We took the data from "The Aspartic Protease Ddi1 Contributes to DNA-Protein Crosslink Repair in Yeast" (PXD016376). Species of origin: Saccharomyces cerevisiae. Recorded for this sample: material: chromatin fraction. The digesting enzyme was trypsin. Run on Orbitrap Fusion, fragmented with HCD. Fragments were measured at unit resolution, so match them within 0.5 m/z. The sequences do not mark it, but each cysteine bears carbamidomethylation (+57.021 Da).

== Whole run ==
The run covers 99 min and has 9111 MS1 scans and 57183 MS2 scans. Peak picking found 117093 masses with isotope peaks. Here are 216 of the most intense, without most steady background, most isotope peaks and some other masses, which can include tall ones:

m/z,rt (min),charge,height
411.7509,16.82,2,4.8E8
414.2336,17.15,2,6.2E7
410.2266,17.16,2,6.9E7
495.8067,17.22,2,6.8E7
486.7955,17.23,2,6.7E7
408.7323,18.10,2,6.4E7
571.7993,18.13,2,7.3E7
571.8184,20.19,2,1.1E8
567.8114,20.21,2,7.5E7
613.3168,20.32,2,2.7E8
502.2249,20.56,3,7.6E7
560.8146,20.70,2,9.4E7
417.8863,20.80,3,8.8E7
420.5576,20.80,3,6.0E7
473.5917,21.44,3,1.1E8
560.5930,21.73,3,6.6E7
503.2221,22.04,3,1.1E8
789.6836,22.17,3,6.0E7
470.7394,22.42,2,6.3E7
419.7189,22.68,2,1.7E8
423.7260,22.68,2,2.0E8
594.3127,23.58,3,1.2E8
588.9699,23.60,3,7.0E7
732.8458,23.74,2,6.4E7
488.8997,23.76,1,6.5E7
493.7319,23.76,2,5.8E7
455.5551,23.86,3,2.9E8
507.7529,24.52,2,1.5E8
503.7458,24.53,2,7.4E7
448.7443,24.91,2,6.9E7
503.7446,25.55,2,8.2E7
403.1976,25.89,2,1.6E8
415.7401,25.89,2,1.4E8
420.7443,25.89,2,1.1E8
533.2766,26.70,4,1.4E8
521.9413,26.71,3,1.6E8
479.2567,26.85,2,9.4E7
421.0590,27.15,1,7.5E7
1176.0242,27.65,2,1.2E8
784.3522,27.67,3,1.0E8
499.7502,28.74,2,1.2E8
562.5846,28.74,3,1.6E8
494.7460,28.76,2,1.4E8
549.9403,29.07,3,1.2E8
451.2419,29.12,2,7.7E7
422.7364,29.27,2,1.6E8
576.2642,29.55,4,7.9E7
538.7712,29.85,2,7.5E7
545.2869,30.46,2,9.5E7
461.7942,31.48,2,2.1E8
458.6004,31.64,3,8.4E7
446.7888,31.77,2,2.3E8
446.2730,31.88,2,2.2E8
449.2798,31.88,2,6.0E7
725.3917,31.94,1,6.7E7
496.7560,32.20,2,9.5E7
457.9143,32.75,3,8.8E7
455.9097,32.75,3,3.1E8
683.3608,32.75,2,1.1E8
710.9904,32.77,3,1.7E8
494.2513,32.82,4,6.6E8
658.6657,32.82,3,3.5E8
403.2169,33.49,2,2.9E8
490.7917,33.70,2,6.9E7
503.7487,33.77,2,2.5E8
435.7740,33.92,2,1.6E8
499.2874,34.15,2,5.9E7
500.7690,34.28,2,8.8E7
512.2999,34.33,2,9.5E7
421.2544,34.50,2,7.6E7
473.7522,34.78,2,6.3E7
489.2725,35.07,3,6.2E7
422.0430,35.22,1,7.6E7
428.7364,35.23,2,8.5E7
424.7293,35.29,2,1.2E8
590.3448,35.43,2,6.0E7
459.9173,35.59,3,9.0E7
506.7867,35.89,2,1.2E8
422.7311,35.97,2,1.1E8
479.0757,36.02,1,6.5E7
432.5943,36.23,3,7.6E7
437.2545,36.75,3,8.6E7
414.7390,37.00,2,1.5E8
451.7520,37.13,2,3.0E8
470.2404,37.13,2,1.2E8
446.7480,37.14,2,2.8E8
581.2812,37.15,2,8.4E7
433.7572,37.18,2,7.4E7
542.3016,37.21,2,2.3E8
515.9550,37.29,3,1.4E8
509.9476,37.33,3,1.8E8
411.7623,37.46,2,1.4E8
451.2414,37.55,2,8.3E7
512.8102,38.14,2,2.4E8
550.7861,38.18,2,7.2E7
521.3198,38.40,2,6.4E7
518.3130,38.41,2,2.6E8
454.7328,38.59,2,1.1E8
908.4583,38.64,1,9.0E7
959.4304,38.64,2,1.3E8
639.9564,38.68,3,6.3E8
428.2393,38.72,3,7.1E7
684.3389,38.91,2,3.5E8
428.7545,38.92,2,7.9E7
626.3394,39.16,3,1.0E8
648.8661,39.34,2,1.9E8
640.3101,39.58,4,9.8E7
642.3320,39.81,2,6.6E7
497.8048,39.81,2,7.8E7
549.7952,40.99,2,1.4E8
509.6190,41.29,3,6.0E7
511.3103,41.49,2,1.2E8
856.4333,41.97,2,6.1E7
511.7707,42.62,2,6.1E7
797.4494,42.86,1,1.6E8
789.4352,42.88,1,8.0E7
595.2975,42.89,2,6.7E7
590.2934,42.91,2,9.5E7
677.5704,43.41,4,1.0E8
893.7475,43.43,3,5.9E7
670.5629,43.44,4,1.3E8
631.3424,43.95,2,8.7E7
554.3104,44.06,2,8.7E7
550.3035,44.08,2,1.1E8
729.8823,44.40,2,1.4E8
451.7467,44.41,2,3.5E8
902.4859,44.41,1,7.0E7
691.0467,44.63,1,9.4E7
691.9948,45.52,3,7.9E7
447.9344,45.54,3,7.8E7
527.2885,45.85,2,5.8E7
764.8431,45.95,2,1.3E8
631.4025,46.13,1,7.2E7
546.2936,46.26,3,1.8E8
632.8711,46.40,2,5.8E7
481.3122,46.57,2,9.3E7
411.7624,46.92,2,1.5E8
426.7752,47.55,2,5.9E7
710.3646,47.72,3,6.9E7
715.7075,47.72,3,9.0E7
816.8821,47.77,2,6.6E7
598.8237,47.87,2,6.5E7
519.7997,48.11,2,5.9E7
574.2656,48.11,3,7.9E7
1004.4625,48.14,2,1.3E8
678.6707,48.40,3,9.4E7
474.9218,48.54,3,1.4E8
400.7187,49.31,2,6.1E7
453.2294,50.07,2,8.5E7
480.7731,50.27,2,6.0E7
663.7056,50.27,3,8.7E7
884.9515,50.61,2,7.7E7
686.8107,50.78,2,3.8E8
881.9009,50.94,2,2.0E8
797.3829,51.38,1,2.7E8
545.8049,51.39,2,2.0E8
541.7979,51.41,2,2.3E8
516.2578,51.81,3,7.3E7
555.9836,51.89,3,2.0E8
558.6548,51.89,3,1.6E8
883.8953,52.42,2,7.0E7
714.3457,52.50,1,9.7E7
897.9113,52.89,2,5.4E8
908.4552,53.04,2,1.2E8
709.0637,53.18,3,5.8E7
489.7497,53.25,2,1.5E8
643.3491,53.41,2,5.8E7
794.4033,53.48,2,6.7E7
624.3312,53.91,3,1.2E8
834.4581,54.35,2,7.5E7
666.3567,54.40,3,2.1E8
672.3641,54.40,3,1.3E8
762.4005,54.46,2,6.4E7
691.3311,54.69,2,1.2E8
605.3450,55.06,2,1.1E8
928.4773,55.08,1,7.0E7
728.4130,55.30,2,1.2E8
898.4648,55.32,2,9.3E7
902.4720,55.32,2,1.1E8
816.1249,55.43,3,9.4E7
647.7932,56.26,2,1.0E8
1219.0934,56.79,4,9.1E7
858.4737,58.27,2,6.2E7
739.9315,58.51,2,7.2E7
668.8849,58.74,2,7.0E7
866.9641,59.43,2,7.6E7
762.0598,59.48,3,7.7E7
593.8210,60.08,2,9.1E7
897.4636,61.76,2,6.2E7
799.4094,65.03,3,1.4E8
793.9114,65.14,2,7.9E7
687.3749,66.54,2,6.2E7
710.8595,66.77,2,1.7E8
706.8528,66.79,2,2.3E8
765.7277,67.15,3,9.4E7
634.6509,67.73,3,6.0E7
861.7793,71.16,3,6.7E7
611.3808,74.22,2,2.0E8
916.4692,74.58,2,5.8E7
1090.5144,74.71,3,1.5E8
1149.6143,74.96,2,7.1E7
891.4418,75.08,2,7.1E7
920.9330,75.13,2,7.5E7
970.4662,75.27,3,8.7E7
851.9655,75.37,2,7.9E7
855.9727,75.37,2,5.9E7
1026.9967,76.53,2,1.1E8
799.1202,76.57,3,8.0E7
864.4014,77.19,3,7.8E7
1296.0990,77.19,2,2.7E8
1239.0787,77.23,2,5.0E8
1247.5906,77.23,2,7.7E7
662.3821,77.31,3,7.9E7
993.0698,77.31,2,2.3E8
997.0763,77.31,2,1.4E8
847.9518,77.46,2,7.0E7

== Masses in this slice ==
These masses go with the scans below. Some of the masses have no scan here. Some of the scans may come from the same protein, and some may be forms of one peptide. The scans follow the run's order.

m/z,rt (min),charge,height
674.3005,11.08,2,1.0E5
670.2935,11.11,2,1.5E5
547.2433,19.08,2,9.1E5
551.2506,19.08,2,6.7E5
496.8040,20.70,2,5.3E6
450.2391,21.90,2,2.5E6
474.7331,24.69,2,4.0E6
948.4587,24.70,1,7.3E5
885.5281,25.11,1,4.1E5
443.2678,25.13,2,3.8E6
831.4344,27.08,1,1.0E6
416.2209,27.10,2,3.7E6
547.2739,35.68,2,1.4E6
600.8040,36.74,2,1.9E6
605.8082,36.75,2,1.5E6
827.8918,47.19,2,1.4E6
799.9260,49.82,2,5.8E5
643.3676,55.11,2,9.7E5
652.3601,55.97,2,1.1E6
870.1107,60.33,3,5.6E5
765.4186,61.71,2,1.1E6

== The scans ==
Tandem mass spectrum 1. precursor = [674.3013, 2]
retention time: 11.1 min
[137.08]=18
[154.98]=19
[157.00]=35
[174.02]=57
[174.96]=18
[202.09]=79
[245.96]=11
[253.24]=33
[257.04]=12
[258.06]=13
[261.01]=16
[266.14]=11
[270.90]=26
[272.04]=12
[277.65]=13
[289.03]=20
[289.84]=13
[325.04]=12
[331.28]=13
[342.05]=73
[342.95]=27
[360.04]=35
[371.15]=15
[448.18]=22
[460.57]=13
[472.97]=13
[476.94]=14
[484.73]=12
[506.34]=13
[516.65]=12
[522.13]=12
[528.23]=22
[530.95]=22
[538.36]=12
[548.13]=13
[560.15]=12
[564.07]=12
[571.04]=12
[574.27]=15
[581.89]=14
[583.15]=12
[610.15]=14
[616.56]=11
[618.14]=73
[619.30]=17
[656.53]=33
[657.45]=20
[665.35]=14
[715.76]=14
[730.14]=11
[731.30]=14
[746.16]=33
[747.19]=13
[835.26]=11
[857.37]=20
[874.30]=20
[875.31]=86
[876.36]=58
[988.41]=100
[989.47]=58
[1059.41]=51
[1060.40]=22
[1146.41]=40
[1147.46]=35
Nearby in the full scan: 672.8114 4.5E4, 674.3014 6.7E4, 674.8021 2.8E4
Proposed sequence: NSSAIEQSCSEK[+8.0142] - 0.99
Protein: SWI5-dependent HO expression protein 3 (SHE3, P38272)
Marked peaks:
y1-H2O: 137.08
y1: 154.98
a2: 174.02
b2: 202.09
a3: 261.01
b3: 289.03
b4-H2O: 342.05
b4: 360.04
y3: 371.15
y5: 618.14
y5+i: 619.30
parent-H2O²⁺: 665.35
b7: 730.14
y6: 746.16
y6+i: 747.19
y7: 875.31
y7+i: 876.36
y8: 988.41
y8+i: 989.47
y9: 1059.41
y9+i: 1060.40
y10: 1146.41
y10+i: 1147.46

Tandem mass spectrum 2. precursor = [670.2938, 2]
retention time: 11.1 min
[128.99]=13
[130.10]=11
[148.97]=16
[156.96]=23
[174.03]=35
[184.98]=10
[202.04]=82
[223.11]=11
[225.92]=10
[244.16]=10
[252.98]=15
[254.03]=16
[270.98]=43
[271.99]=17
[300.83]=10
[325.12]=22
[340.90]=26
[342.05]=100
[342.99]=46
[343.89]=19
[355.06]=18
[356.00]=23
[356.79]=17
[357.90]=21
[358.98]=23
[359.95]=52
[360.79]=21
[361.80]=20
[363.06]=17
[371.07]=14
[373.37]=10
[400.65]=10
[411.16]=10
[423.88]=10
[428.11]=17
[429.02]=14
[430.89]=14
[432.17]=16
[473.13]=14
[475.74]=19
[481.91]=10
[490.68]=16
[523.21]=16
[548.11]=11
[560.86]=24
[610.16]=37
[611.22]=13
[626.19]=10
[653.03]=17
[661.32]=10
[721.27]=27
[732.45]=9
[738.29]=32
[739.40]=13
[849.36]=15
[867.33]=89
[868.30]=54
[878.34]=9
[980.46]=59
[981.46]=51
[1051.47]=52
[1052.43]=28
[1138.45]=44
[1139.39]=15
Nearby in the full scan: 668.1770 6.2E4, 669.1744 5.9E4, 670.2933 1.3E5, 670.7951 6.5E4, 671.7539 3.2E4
Against scan 1, the neutral mass is about 8.01 Da lighter. Recurring here: that scan's b2. Shifted by that mass: that scan's y3 to 363.06, y5 to 610.16, y6 to 738.29, y7 to 867.33, y8 to 980.46.
Proposed sequence: NSSAIEQSCSEK - 0.99
Protein: SWI5-dependent HO expression protein 3 (SHE3, P38272)
Marked peaks:
y1-H2O: 128.99
a2: 174.03
b2-NH3: 184.98
b2: 202.04
b3-H2O: 270.98
b4-H2O: 342.05
y3: 363.06
b5: 473.13
y8²⁺: 490.68
y4: 523.21
y5: 610.16
y5+i: 611.22
parent-H2O²⁺: 661.32
y6-NH3: 721.27
y6: 738.29
y6+i: 739.40
y7-H2O: 849.36
y7: 867.33
y7+i: 868.30
y8: 980.46
y9: 1051.47
y9+i: 1052.43
y10: 1138.45
y10+i: 1139.39

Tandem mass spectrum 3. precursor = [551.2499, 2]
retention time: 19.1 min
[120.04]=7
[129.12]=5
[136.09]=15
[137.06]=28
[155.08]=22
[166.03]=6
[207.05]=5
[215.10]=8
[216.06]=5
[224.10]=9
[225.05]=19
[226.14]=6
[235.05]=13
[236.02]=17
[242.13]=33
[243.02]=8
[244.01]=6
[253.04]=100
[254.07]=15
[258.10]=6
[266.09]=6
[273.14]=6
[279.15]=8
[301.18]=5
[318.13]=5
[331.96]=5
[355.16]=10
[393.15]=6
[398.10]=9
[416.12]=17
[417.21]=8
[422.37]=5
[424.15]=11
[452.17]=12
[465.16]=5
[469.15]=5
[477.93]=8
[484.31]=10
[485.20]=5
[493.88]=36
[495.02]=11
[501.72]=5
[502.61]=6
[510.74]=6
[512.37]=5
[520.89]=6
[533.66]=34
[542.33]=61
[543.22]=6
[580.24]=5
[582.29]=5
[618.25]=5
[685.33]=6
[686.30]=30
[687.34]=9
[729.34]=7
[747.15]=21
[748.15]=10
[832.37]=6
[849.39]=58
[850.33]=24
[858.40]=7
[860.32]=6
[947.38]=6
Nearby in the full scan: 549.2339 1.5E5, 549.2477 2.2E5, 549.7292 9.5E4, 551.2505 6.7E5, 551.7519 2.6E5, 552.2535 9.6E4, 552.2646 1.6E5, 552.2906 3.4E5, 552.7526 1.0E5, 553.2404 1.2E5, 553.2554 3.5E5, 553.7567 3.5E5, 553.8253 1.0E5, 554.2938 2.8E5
Proposed sequence: DHYSDEISK[+8.0142] - 0.99
Protein: SWI5-dependent HO expression protein 3 (SHE3, P38272)
Marked peaks:
imm(Y): 136.09
y1-H2O: 137.06
y1: 155.08
y2-H2O: 224.10
a2 or y2-NH3: 225.05
b2-H2O: 235.05
b2-NH3: 236.02
y2: 242.13
b2: 253.04
y3: 355.16
b3-H2O: 398.10
b3: 416.12
y4: 484.31
y8²⁺: 493.88
parent-H2O²⁺: 542.33
y5-NH3: 582.29
b5: 618.25
y6: 686.30
y6+i: 687.34
b6-H2O: 729.34
b6: 747.15
b6+i: 748.15
y7: 849.39
y7+i: 850.33
b7: 860.32
b8: 947.38

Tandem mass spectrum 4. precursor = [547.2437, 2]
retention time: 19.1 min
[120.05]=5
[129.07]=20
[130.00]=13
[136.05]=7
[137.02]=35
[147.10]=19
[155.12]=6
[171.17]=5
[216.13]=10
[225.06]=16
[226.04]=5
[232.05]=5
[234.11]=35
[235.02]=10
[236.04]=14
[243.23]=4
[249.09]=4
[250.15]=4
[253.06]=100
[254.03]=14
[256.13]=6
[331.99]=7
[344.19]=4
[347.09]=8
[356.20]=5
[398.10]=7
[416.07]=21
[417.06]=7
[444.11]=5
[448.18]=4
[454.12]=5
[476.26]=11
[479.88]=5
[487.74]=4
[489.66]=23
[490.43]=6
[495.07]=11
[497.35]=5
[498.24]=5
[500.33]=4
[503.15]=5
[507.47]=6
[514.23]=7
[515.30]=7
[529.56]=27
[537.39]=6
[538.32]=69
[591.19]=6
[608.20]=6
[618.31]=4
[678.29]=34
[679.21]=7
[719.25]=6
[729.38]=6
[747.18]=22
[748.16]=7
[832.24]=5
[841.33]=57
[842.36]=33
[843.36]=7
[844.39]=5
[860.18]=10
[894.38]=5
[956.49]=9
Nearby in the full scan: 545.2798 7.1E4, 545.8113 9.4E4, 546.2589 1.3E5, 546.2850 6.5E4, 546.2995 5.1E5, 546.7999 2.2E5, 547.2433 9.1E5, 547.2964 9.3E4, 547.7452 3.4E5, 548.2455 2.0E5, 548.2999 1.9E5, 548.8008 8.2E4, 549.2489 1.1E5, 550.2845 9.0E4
Against scan 3, the neutral mass is about 8.01 Da lighter. Shared peaks include that scan's b2, b3, b5, b6 and b7. Moved by the same mass: scan 3's y1 to 147.10, y2 to 234.11, y3 to 347.09, y4 to 476.26, y6 to 678.29.
Proposed sequence: DHYSDEISK - 0.99
Protein: SWI5-dependent HO expression protein 3 (SHE3, P38272)
Marked peaks:
y1-H2O: 129.07
imm(Y): 136.05
y1: 147.10
y2-H2O: 216.13
a2: 225.06
y2: 234.11
b2-NH3: 236.04
b2: 253.06
y3: 347.09
b3-H2O: 398.10
b3: 416.07
b3+i: 417.06
y4: 476.26
y8²⁺: 489.66
b4: 503.15
parent-H2O²⁺: 538.32
y5: 591.19
b5: 618.31
y6: 678.29
y6+i: 679.21
a6: 719.25
b6: 747.18
b6+i: 748.16
y7: 841.33
y7+i: 842.36
b7: 860.18

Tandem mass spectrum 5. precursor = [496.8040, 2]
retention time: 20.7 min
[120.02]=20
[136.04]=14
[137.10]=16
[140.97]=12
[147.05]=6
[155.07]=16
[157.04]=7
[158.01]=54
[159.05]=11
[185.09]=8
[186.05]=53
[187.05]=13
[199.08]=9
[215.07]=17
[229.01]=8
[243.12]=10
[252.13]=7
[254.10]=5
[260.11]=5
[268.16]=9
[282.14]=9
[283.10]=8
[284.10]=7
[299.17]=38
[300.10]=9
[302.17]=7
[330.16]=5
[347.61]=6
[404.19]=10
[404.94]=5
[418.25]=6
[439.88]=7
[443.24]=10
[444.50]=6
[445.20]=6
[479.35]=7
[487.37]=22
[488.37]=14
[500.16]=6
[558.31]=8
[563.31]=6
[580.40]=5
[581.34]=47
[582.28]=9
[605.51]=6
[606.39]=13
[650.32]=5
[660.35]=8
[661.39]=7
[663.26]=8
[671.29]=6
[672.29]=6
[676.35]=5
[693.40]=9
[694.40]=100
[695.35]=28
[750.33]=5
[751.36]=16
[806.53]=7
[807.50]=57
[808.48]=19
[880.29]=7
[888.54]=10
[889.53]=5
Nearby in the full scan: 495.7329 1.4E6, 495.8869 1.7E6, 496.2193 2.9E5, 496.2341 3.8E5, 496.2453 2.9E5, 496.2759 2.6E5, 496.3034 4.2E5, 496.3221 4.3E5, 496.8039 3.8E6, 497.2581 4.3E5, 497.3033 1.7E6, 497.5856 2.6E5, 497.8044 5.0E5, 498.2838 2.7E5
Proposed sequence: NAILYR[+10.0083]PK[+8.0142] - 0.99
Protein: Serine hydroxymethyltransferase, cytosolic (SHM2, P37291)
Marked peaks:
imm(Y): 136.04
y1-H2O: 137.10
y1: 155.07
a2: 158.01
b2: 186.05
y2: 252.13
b3-NH3: 282.14
b3: 299.17
y6²⁺: 404.19
y3: 418.25
y7²⁺: 439.88
b5-NH3: 558.31
y4-H2O: 563.31
y4: 581.34
y4+i: 582.28
y5-H2O: 676.35
y5: 694.40
y5+i: 695.35
y6: 807.50
y6+i: 808.48

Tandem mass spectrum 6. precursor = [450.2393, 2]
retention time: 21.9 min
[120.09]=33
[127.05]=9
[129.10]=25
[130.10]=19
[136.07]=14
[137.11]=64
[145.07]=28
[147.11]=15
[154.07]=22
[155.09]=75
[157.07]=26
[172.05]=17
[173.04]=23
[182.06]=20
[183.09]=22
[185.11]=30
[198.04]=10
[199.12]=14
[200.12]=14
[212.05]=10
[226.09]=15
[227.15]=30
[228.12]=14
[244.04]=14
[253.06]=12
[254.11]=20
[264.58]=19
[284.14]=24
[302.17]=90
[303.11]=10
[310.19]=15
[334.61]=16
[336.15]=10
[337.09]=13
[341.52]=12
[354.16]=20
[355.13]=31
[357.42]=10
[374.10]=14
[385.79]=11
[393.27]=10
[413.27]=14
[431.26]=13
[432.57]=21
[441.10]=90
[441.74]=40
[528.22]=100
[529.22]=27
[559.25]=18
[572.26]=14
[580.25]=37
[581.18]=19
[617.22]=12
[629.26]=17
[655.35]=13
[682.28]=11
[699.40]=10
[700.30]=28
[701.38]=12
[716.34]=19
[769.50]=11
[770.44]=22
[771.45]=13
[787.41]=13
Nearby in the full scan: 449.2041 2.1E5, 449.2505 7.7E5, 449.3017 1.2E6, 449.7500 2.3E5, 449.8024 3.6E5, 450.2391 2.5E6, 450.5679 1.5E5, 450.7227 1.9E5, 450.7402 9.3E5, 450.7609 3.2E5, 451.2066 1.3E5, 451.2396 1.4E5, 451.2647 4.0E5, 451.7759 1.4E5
Proposed sequence: QAATPEFK[+8.0142] - 0.99
Protein: Serine hydroxymethyltransferase, cytosolic (SHM2, P37291)
Marked peaks:
imm(F): 120.09
y1-H2O: 137.11
y1: 155.09
a2: 172.05
b2-H2O: 182.06
b2-NH3: 183.09
b2: 200.12
b3-H2O: 253.06
b3-NH3: 254.11
y2-H2O: 284.14
y2: 302.17
b4-H2O: 354.16
b4-NH3: 355.13
y3: 431.26
parent-H2O²⁺: 441.10
y4: 528.22
y4+i: 529.22
b6-H2O: 580.25
y5: 629.26
y6: 700.30
y6+i: 701.38

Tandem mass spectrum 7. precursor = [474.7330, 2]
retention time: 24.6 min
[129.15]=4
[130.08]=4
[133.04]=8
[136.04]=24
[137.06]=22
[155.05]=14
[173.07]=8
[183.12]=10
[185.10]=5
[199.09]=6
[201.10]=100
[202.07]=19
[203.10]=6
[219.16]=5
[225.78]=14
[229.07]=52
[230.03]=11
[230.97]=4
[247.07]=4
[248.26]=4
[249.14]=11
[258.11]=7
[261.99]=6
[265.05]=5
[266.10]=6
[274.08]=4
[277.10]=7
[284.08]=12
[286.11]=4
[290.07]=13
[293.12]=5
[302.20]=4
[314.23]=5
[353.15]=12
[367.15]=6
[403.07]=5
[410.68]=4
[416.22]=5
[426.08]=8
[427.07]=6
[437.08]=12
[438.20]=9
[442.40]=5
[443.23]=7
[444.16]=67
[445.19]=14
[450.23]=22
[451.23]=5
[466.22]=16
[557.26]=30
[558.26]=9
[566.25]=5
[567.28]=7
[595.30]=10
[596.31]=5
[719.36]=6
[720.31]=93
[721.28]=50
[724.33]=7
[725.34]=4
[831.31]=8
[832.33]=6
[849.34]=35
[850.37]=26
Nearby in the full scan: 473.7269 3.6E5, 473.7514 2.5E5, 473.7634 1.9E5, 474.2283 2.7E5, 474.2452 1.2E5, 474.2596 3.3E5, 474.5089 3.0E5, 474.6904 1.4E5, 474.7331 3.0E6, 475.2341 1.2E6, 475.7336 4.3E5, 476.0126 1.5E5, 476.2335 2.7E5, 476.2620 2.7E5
Proposed sequence: VEYICEK[+8.0142] - 0.99
Protein: Serine hydroxymethyltransferase, cytosolic (SHM2, P37291)
Marked peaks:
imm(Y): 136.04
y1: 155.05
a2: 201.10
b2: 229.07
y2-H2O: 266.10
y2: 284.08
y3-H2O: 426.08
y3: 444.16
y3+i: 445.19
y4: 557.26
y4+i: 558.26
y5: 720.31
y5+i: 721.28
y6-H2O: 831.31
y6: 849.34

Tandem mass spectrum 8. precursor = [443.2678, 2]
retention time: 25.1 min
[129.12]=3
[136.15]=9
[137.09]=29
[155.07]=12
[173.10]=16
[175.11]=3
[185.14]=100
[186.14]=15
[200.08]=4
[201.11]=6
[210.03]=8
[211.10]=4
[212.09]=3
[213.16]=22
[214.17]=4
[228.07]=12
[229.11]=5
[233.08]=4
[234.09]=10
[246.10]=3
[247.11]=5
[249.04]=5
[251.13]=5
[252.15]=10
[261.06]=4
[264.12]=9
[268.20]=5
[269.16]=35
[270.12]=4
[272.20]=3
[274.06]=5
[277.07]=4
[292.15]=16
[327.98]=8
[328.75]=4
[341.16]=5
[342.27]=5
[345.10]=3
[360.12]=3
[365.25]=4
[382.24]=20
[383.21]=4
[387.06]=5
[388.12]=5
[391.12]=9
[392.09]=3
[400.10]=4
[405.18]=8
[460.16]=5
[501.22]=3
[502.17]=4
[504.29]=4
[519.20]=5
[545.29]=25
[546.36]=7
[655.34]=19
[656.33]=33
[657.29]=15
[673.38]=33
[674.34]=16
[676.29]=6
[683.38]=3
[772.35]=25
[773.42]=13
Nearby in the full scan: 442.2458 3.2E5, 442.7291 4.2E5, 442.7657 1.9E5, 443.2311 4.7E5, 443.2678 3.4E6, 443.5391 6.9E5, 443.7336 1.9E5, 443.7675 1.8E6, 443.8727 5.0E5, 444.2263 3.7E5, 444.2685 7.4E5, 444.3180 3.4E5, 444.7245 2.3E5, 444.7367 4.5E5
Proposed sequence: IVQYINK[+8.0142] - 0.99
Protein: Serine hydroxymethyltransferase, cytosolic (SHM2, P37291)
Marked peaks:
imm(Y): 136.15
y1-H2O: 137.09
y1: 155.07
a2: 185.14
b2: 213.16
y2-H2O: 251.13
y2-NH3: 252.15
y2: 269.16
b3: 341.16
y3-NH3: 365.25
y3: 382.24
y3+i: 383.21
b4: 504.29
y4: 545.29
y4+i: 546.36
y5-H2O: 655.34
y5-NH3: 656.33
y5-NH3+i: 657.29
y5: 673.38
y5+i: 674.34
y6: 772.35
y6+i: 773.42

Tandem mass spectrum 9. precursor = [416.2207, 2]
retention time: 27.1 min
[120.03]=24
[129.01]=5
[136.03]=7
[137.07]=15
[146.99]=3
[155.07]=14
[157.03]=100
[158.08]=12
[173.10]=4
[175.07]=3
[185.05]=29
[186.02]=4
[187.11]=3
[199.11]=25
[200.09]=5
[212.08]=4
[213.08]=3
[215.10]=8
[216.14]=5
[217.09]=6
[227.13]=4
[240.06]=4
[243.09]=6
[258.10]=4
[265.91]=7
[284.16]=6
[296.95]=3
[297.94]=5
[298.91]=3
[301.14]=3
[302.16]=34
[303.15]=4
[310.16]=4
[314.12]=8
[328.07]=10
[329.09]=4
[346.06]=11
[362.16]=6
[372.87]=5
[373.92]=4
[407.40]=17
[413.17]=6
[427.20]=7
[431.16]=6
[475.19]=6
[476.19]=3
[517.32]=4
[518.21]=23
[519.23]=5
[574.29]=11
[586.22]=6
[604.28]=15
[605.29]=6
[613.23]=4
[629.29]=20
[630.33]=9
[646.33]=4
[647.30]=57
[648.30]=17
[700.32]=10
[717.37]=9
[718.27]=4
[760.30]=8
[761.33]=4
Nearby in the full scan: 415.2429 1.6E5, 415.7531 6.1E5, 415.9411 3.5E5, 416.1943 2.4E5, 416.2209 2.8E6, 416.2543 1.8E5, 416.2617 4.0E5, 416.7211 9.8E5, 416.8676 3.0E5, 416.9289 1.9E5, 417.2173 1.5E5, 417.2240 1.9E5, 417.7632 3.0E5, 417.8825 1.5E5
Proposed sequence: ALESEFK[+8.0142] - 0.99
Protein: Serine hydroxymethyltransferase, cytosolic (SHM2, P37291)
Marked peaks:
imm(F): 120.03
y1-H2O: 137.07
y1: 155.07
a2: 157.03
b2: 185.05
y2-H2O: 284.16
y2: 302.16
b3: 314.12
parent-H2O²⁺: 407.40
y3-H2O: 413.17
y3: 431.16
y4: 518.21
y4+i: 519.23
y5-H2O: 629.29
y5-H2O+i: 630.33
y5: 647.30
y5+i: 648.30
y6: 760.30
y6+i: 761.33

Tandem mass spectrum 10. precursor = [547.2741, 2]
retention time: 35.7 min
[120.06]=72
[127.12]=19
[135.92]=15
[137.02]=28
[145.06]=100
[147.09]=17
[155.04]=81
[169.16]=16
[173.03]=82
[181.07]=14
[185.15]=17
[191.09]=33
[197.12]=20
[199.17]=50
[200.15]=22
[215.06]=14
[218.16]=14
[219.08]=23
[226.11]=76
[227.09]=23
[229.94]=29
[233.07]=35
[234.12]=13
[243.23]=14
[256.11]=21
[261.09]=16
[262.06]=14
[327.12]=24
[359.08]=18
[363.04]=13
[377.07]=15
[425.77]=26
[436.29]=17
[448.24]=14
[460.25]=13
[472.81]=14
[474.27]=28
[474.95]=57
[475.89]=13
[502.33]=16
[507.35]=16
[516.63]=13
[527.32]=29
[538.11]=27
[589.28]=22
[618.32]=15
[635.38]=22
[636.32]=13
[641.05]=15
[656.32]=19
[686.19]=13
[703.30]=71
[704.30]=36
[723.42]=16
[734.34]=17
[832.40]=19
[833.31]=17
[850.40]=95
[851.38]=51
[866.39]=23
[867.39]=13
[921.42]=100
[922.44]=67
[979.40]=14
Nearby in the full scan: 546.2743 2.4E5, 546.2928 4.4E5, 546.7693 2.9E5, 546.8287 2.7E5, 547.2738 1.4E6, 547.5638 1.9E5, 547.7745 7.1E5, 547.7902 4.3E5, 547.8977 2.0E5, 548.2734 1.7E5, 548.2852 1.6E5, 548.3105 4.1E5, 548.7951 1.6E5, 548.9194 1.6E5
Proposed sequence: ATAFNDFATK[+8.0142] - 0.99
Protein: Replication factor A protein 1 (RFA1, P22336)
Marked peaks:
imm(F): 120.06
y1-H2O: 137.02
a2: 145.06
y1: 155.04
b2: 173.03
b3-H2O: 226.11
y2: 256.11
y3: 327.12
y7²⁺: 425.77
y4: 474.27
parent-H2O²⁺: 538.11
y5: 589.28
y6: 703.30
y6+i: 704.30
y7-H2O: 832.40
y7: 850.40
y7+i: 851.38
y8: 921.42
y8+i: 922.44

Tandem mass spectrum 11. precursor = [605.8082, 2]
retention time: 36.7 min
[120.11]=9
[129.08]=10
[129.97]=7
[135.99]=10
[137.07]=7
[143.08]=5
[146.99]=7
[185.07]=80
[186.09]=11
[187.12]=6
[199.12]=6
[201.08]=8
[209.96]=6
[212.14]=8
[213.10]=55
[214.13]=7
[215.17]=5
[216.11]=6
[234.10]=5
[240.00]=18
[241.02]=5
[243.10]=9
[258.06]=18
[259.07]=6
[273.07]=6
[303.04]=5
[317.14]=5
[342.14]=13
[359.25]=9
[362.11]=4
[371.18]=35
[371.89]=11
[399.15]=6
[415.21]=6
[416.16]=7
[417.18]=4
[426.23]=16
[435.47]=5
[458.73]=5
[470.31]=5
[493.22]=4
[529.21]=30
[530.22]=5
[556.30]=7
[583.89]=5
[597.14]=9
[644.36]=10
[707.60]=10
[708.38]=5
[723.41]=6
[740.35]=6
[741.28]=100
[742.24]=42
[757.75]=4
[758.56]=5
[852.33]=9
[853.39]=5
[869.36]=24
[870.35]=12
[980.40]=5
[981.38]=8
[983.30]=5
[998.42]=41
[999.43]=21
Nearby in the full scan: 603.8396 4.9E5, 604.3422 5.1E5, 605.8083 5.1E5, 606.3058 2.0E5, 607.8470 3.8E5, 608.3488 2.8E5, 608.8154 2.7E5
Proposed sequence: VLEQPDGTWR[+10.0083] - 0.99
Protein: Replication factor A protein 1 (RFA1, P22336)
Marked peaks:
y1 or a2: 185.07
b2: 213.10
b3: 342.14
y2: 371.18
y7-H2O²⁺: 426.23
b4: 470.31
y4: 529.21
y4+i: 530.22
y9²⁺: 556.30
y5: 644.36
y6: 741.28
y6+i: 742.24
y7-NH3: 852.33
y7-NH3+i: 853.39
y7: 869.36
y7+i: 870.35
y8-H2O: 980.40
y8-NH3: 981.38
y8: 998.42
y8+i: 999.43

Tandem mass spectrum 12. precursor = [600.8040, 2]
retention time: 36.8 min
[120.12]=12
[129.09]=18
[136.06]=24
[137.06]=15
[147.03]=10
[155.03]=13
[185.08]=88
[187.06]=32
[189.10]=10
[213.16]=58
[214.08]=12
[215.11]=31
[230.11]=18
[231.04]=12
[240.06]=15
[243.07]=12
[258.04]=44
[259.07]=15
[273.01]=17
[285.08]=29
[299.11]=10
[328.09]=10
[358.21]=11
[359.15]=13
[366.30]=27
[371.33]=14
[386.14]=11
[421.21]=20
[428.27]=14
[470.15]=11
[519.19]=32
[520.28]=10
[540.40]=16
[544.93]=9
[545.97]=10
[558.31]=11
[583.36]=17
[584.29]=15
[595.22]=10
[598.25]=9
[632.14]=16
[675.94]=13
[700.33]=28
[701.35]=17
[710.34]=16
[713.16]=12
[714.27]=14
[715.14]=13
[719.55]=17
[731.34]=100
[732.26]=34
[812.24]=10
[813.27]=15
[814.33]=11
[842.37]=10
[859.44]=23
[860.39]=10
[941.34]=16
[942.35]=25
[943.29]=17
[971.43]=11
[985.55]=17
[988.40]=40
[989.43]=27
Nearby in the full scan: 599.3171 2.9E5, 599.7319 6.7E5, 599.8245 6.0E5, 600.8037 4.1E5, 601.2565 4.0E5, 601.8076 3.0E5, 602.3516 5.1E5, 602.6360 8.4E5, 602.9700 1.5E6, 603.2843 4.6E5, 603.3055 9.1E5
Against scan 11, the neutral mass is about 10.01 Da lighter. Recurring here: that scan's b2 and b4. Moved by the same mass: scan 11's y4 to 519.19, y6 to 731.34, y7 to 859.44, y8 to 988.40.
Proposed sequence: VLEQPDGTWR - 0.90
Protein: Replication factor A protein 1 (RFA1, P22336)
Marked peaks:
a2: 185.08
b2: 213.16
y6²⁺: 366.30
b4: 470.15
y4: 519.19
y4+i: 520.28
y6-NH3: 714.27
y6: 731.34
y6+i: 732.26
y7-NH3: 842.37
y7: 859.44
y7+i: 860.39
y8-NH3: 971.43
y8: 988.40
y8+i: 989.43

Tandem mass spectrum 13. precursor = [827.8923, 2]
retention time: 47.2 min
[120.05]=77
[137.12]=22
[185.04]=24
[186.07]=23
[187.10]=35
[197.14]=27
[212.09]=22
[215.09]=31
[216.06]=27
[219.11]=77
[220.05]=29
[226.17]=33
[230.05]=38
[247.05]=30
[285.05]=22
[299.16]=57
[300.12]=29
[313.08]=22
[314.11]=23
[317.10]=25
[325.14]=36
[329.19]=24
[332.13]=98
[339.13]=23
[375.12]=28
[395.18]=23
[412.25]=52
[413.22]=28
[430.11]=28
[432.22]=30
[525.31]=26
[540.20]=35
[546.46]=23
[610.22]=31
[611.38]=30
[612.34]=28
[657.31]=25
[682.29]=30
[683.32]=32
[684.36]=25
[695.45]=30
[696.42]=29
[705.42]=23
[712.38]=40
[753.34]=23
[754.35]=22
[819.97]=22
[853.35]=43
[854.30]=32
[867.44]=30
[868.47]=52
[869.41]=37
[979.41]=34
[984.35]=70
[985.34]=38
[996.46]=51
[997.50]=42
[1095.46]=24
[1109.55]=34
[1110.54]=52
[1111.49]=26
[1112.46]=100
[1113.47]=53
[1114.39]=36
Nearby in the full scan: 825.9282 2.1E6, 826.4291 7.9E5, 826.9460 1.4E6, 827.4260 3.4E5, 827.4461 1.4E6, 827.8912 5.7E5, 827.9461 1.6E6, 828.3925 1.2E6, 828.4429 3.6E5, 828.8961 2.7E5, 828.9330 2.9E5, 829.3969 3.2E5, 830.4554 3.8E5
Proposed sequence: ITQSIQMNEYDFR[+10.0083] - 0.99
Protein: Replication factor A protein 1 (RFA1, P22336)
Marked peaks:
imm(F): 120.05
y1: 185.04
a2: 187.10
b2-H2O: 197.14
b2: 215.09
y2-H2O: 314.11
b3-H2O: 325.14
y2: 332.13
b4-H2O: 412.25
b4: 430.11
b5-H2O: 525.31
y4: 610.22
y6: 853.35
y7: 984.35
y7+i: 985.34
y8-NH3: 1095.46
y8: 1112.46
y8+i: 1113.47

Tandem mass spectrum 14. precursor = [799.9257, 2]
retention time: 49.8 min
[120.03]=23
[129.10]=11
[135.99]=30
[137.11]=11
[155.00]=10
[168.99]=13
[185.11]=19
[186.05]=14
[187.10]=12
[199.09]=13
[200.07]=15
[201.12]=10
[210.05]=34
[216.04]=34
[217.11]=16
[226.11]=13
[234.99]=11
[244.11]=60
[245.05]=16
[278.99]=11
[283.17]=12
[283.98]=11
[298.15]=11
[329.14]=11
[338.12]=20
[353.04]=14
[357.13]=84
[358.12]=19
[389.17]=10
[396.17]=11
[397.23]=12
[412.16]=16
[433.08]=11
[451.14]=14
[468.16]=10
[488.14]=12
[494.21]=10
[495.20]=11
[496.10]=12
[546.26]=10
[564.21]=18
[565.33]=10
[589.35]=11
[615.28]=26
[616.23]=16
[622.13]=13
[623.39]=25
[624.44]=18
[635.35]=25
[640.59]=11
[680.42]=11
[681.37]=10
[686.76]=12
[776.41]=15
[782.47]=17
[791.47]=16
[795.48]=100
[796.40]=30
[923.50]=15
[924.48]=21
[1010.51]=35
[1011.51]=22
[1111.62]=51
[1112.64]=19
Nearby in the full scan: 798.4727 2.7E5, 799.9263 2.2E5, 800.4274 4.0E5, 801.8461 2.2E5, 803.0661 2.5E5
Proposed sequence: NEIMTSQPSLTLVR[+10.0083] - 0.99
Protein: Exportin-T (LOS1, P33418)
Marked peaks:
y1: 185.11
a2: 216.04
b2-H2O: 226.11
b2: 244.11
a3: 329.14
b3: 357.13
b3+i: 358.12
y3: 397.23
b4: 488.14
b5: 589.35
y6-H2O: 680.42
y7: 795.48
y7+i: 796.40
y8: 923.50
y9: 1010.51
y9+i: 1011.51
y10: 1111.62
y10+i: 1112.64

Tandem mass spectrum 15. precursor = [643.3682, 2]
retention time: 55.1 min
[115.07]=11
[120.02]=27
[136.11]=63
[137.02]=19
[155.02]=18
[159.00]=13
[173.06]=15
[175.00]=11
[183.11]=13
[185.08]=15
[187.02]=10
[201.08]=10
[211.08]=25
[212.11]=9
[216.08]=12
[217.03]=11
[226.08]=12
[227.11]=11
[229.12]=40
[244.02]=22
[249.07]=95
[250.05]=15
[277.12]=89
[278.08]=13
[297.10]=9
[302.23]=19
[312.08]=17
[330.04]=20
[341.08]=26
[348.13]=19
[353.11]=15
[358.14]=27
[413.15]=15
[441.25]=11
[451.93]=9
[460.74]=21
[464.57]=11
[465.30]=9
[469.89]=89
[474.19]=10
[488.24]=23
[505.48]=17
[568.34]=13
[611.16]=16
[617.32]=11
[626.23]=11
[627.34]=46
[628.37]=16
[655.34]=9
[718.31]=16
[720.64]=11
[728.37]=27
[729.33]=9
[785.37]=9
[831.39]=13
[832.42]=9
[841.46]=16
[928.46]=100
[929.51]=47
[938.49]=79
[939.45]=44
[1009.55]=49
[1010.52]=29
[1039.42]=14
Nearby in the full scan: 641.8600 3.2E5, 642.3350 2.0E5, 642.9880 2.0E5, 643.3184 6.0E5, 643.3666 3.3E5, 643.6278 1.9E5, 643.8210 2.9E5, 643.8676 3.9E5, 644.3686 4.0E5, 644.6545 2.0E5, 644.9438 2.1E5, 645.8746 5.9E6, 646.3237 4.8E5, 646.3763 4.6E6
Proposed sequence: IYAPLTPFVEK[+8.0142] - 0.99
Protein: D-arabinono-1,4-lactone oxidase (ALO1, P54783)
Marked peaks:
imm(F): 120.02
imm(Y): 136.11
y1: 155.02
a2: 249.07
b2: 277.12
b3: 348.13
y8²⁺: 469.89
y9²⁺: 505.48
y5: 627.34
y5+i: 628.37
y6: 728.37
y6+i: 729.33
y7: 841.46
y8: 938.49
y8+i: 939.45
y9: 1009.55
y9+i: 1010.52

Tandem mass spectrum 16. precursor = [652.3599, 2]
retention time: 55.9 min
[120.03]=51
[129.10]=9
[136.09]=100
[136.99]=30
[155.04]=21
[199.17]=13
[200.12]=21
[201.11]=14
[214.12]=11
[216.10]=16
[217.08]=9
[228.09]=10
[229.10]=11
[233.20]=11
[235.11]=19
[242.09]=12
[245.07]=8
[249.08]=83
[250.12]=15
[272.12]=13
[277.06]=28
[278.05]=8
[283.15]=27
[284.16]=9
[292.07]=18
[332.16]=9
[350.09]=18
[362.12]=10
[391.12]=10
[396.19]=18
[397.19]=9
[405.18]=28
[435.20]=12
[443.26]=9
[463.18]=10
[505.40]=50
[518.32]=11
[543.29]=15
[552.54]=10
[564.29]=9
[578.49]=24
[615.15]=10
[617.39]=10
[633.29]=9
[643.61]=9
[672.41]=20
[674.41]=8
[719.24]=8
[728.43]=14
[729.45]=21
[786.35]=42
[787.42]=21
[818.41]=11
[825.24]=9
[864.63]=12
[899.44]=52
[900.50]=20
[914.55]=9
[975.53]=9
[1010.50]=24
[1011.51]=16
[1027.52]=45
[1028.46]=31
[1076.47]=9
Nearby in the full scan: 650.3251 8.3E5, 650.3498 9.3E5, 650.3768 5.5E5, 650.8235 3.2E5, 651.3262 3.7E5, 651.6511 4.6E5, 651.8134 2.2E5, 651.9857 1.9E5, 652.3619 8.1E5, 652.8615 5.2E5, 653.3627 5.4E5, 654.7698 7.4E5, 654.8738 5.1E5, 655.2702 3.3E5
Proposed sequence: LYQLNEFLGAK[+8.0142] - 0.99
Protein: D-arabinono-1,4-lactone oxidase (ALO1, P54783)
Marked peaks:
imm(F): 120.03
imm(Y): 136.09
y1: 155.04
a2: 249.08
y5²⁺: 272.12
b2: 277.06
y3: 283.15
y4: 396.19
b3: 405.18
y9-H2O²⁺: 505.40
b4: 518.32
y5: 543.29
y6: 672.41
y7: 786.35
y7+i: 787.42
y8: 899.44
y8+i: 900.50
y9-NH3: 1010.50
y9-NH3+i: 1011.51
y9: 1027.52
y9+i: 1028.46

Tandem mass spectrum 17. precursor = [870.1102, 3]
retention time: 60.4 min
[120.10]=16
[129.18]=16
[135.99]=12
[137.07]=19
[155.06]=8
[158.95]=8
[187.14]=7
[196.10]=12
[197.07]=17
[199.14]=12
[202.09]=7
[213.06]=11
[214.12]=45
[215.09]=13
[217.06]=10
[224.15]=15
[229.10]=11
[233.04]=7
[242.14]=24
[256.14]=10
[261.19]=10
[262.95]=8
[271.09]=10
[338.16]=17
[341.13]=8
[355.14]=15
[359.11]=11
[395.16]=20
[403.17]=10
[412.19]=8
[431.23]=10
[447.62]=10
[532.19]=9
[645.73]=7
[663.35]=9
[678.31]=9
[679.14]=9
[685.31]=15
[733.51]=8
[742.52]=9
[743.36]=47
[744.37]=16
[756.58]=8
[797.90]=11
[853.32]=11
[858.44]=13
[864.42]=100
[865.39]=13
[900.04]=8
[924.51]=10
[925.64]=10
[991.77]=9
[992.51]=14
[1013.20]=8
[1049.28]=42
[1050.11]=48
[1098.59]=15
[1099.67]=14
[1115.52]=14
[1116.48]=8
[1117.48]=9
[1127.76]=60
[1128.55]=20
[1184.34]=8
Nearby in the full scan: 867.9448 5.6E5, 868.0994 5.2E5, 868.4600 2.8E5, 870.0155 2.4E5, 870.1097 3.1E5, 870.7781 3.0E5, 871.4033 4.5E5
Proposed sequence: QLLGVDANTLMSLK[+8.0142]EEDPNEFTK[+8.0142] - 0.99
Protein: Replication factor A protein 1 (RFA1, P22336)
Marked peaks:
imm(F): 120.10
y1-H2O: 137.07
y1: 155.06
y3²⁺: 202.09
a2: 214.12
b2-H2O: 224.15
b2: 242.14
y2: 256.14
b3-NH3: 338.16
b3: 355.14
b4-NH3: 395.16
y3: 403.17
b4: 412.19
y4: 532.19
y6: 743.36
y6+i: 744.37
y7: 858.44
parent-H2O³⁺: 864.42
b17-H2O²⁺: 924.51
y18²⁺: 1049.28
y20²⁺: 1127.76
y21²⁺: 1184.34

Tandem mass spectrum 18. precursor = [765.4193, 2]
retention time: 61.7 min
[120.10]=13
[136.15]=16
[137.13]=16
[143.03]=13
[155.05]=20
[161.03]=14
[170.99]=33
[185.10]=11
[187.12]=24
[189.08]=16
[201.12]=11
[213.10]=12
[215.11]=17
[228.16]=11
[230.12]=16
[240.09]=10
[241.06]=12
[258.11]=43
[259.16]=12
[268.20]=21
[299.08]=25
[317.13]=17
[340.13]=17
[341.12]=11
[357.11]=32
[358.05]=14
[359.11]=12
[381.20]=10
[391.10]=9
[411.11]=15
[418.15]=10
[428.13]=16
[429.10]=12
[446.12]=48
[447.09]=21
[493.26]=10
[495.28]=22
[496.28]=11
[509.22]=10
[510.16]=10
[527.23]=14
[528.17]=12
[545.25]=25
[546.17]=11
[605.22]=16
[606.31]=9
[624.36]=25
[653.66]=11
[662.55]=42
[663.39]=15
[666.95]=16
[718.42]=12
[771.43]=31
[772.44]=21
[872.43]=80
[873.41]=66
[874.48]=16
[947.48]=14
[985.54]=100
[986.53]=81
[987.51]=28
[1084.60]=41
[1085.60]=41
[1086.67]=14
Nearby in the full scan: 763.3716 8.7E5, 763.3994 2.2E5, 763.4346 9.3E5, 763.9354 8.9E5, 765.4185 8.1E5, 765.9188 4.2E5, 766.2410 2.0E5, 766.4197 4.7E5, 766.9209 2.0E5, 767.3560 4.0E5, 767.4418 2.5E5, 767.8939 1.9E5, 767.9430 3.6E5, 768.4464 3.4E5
Proposed sequence: STQEVITFENLLK[+8.0142] - 0.99
Protein: D-arabinono-1,4-lactone oxidase (ALO1, P54783)
Marked peaks:
imm(F): 120.10
y1-H2O: 137.13
y1: 155.05
a2: 161.03
b2-H2O: 170.99
b2: 189.08
y2: 268.20
b3-H2O: 299.08
b3: 317.13
y3: 381.20
a4: 418.15
b4-H2O: 428.13
b4: 446.12
y8²⁺: 493.26
y4: 495.28
b5-H2O: 527.23
b5: 545.25
b5+i: 546.17
y5: 624.36
y6: 771.43
y7: 872.43
y8: 985.54
y9: 1084.60

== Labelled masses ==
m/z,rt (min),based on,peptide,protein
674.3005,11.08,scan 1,NSSAIEQSCSEK[+8.0142],SHE3
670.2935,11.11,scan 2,NSSAIEQSCSEK,SHE3
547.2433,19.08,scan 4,DHYSDEISK,SHE3
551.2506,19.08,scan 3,DHYSDEISK[+8.0142],SHE3
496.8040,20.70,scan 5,NAILYR[+10.0083]PK[+8.0142],SHM2
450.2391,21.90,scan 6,QAATPEFK[+8.0142],SHM2
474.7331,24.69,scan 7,VEYICEK[+8.0142],SHM2
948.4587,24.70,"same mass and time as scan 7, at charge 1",VEYICEK[+8.0142],SHM2
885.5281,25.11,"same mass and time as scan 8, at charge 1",IVQYINK[+8.0142],SHM2
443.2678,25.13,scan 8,IVQYINK[+8.0142],SHM2
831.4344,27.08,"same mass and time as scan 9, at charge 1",ALESEFK[+8.0142],SHM2
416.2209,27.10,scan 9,ALESEFK[+8.0142],SHM2
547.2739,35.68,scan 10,ATAFNDFATK[+8.0142],RFA1
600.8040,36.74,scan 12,VLEQPDGTWR,RFA1
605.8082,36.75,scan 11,VLEQPDGTWR[+10.0083],RFA1
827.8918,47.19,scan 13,ITQSIQMNEYDFR[+10.0083],RFA1
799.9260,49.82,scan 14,NEIMTSQPSLTLVR[+10.0083],LOS1
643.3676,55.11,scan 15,IYAPLTPFVEK[+8.0142],ALO1
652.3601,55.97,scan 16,LYQLNEFLGAK[+8.0142],ALO1
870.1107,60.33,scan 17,QLLGVDANTLMSLK[+8.0142]EEDPNEFTK[+8.0142],RFA1
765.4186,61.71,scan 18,STQEVITFENLLK[+8.0142],ALO1

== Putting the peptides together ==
- Scans 1, 2, 3 and 4: 2 peptides of SWI5-dependent HO expression protein 3 (SHE3, P38272). These scans cover residues 139-150 and 170-178 of its 425 residues.
- Scans 5, 6, 7, 8 and 9: 5 peptides of Serine hydroxymethyltransferase, cytosolic (SHM2, P37291). These scans cover residues 180-187, 309-316, 328-334, 364-370 and 412-418 of its 469 residues.
- Scans 10, 11, 12, 13 and 17: 4 peptides of Replication factor A protein 1 (RFA1, P22336). These scans cover residues 235-244, 495-504 and 543-578 of its 621 residues.
- Scans 15, 16 and 18: 3 peptides of D-arabinono-1,4-lactone oxidase (ALO1, P54783). These scans cover residues 99-109, 198-210 and 272-282 of its 526 residues.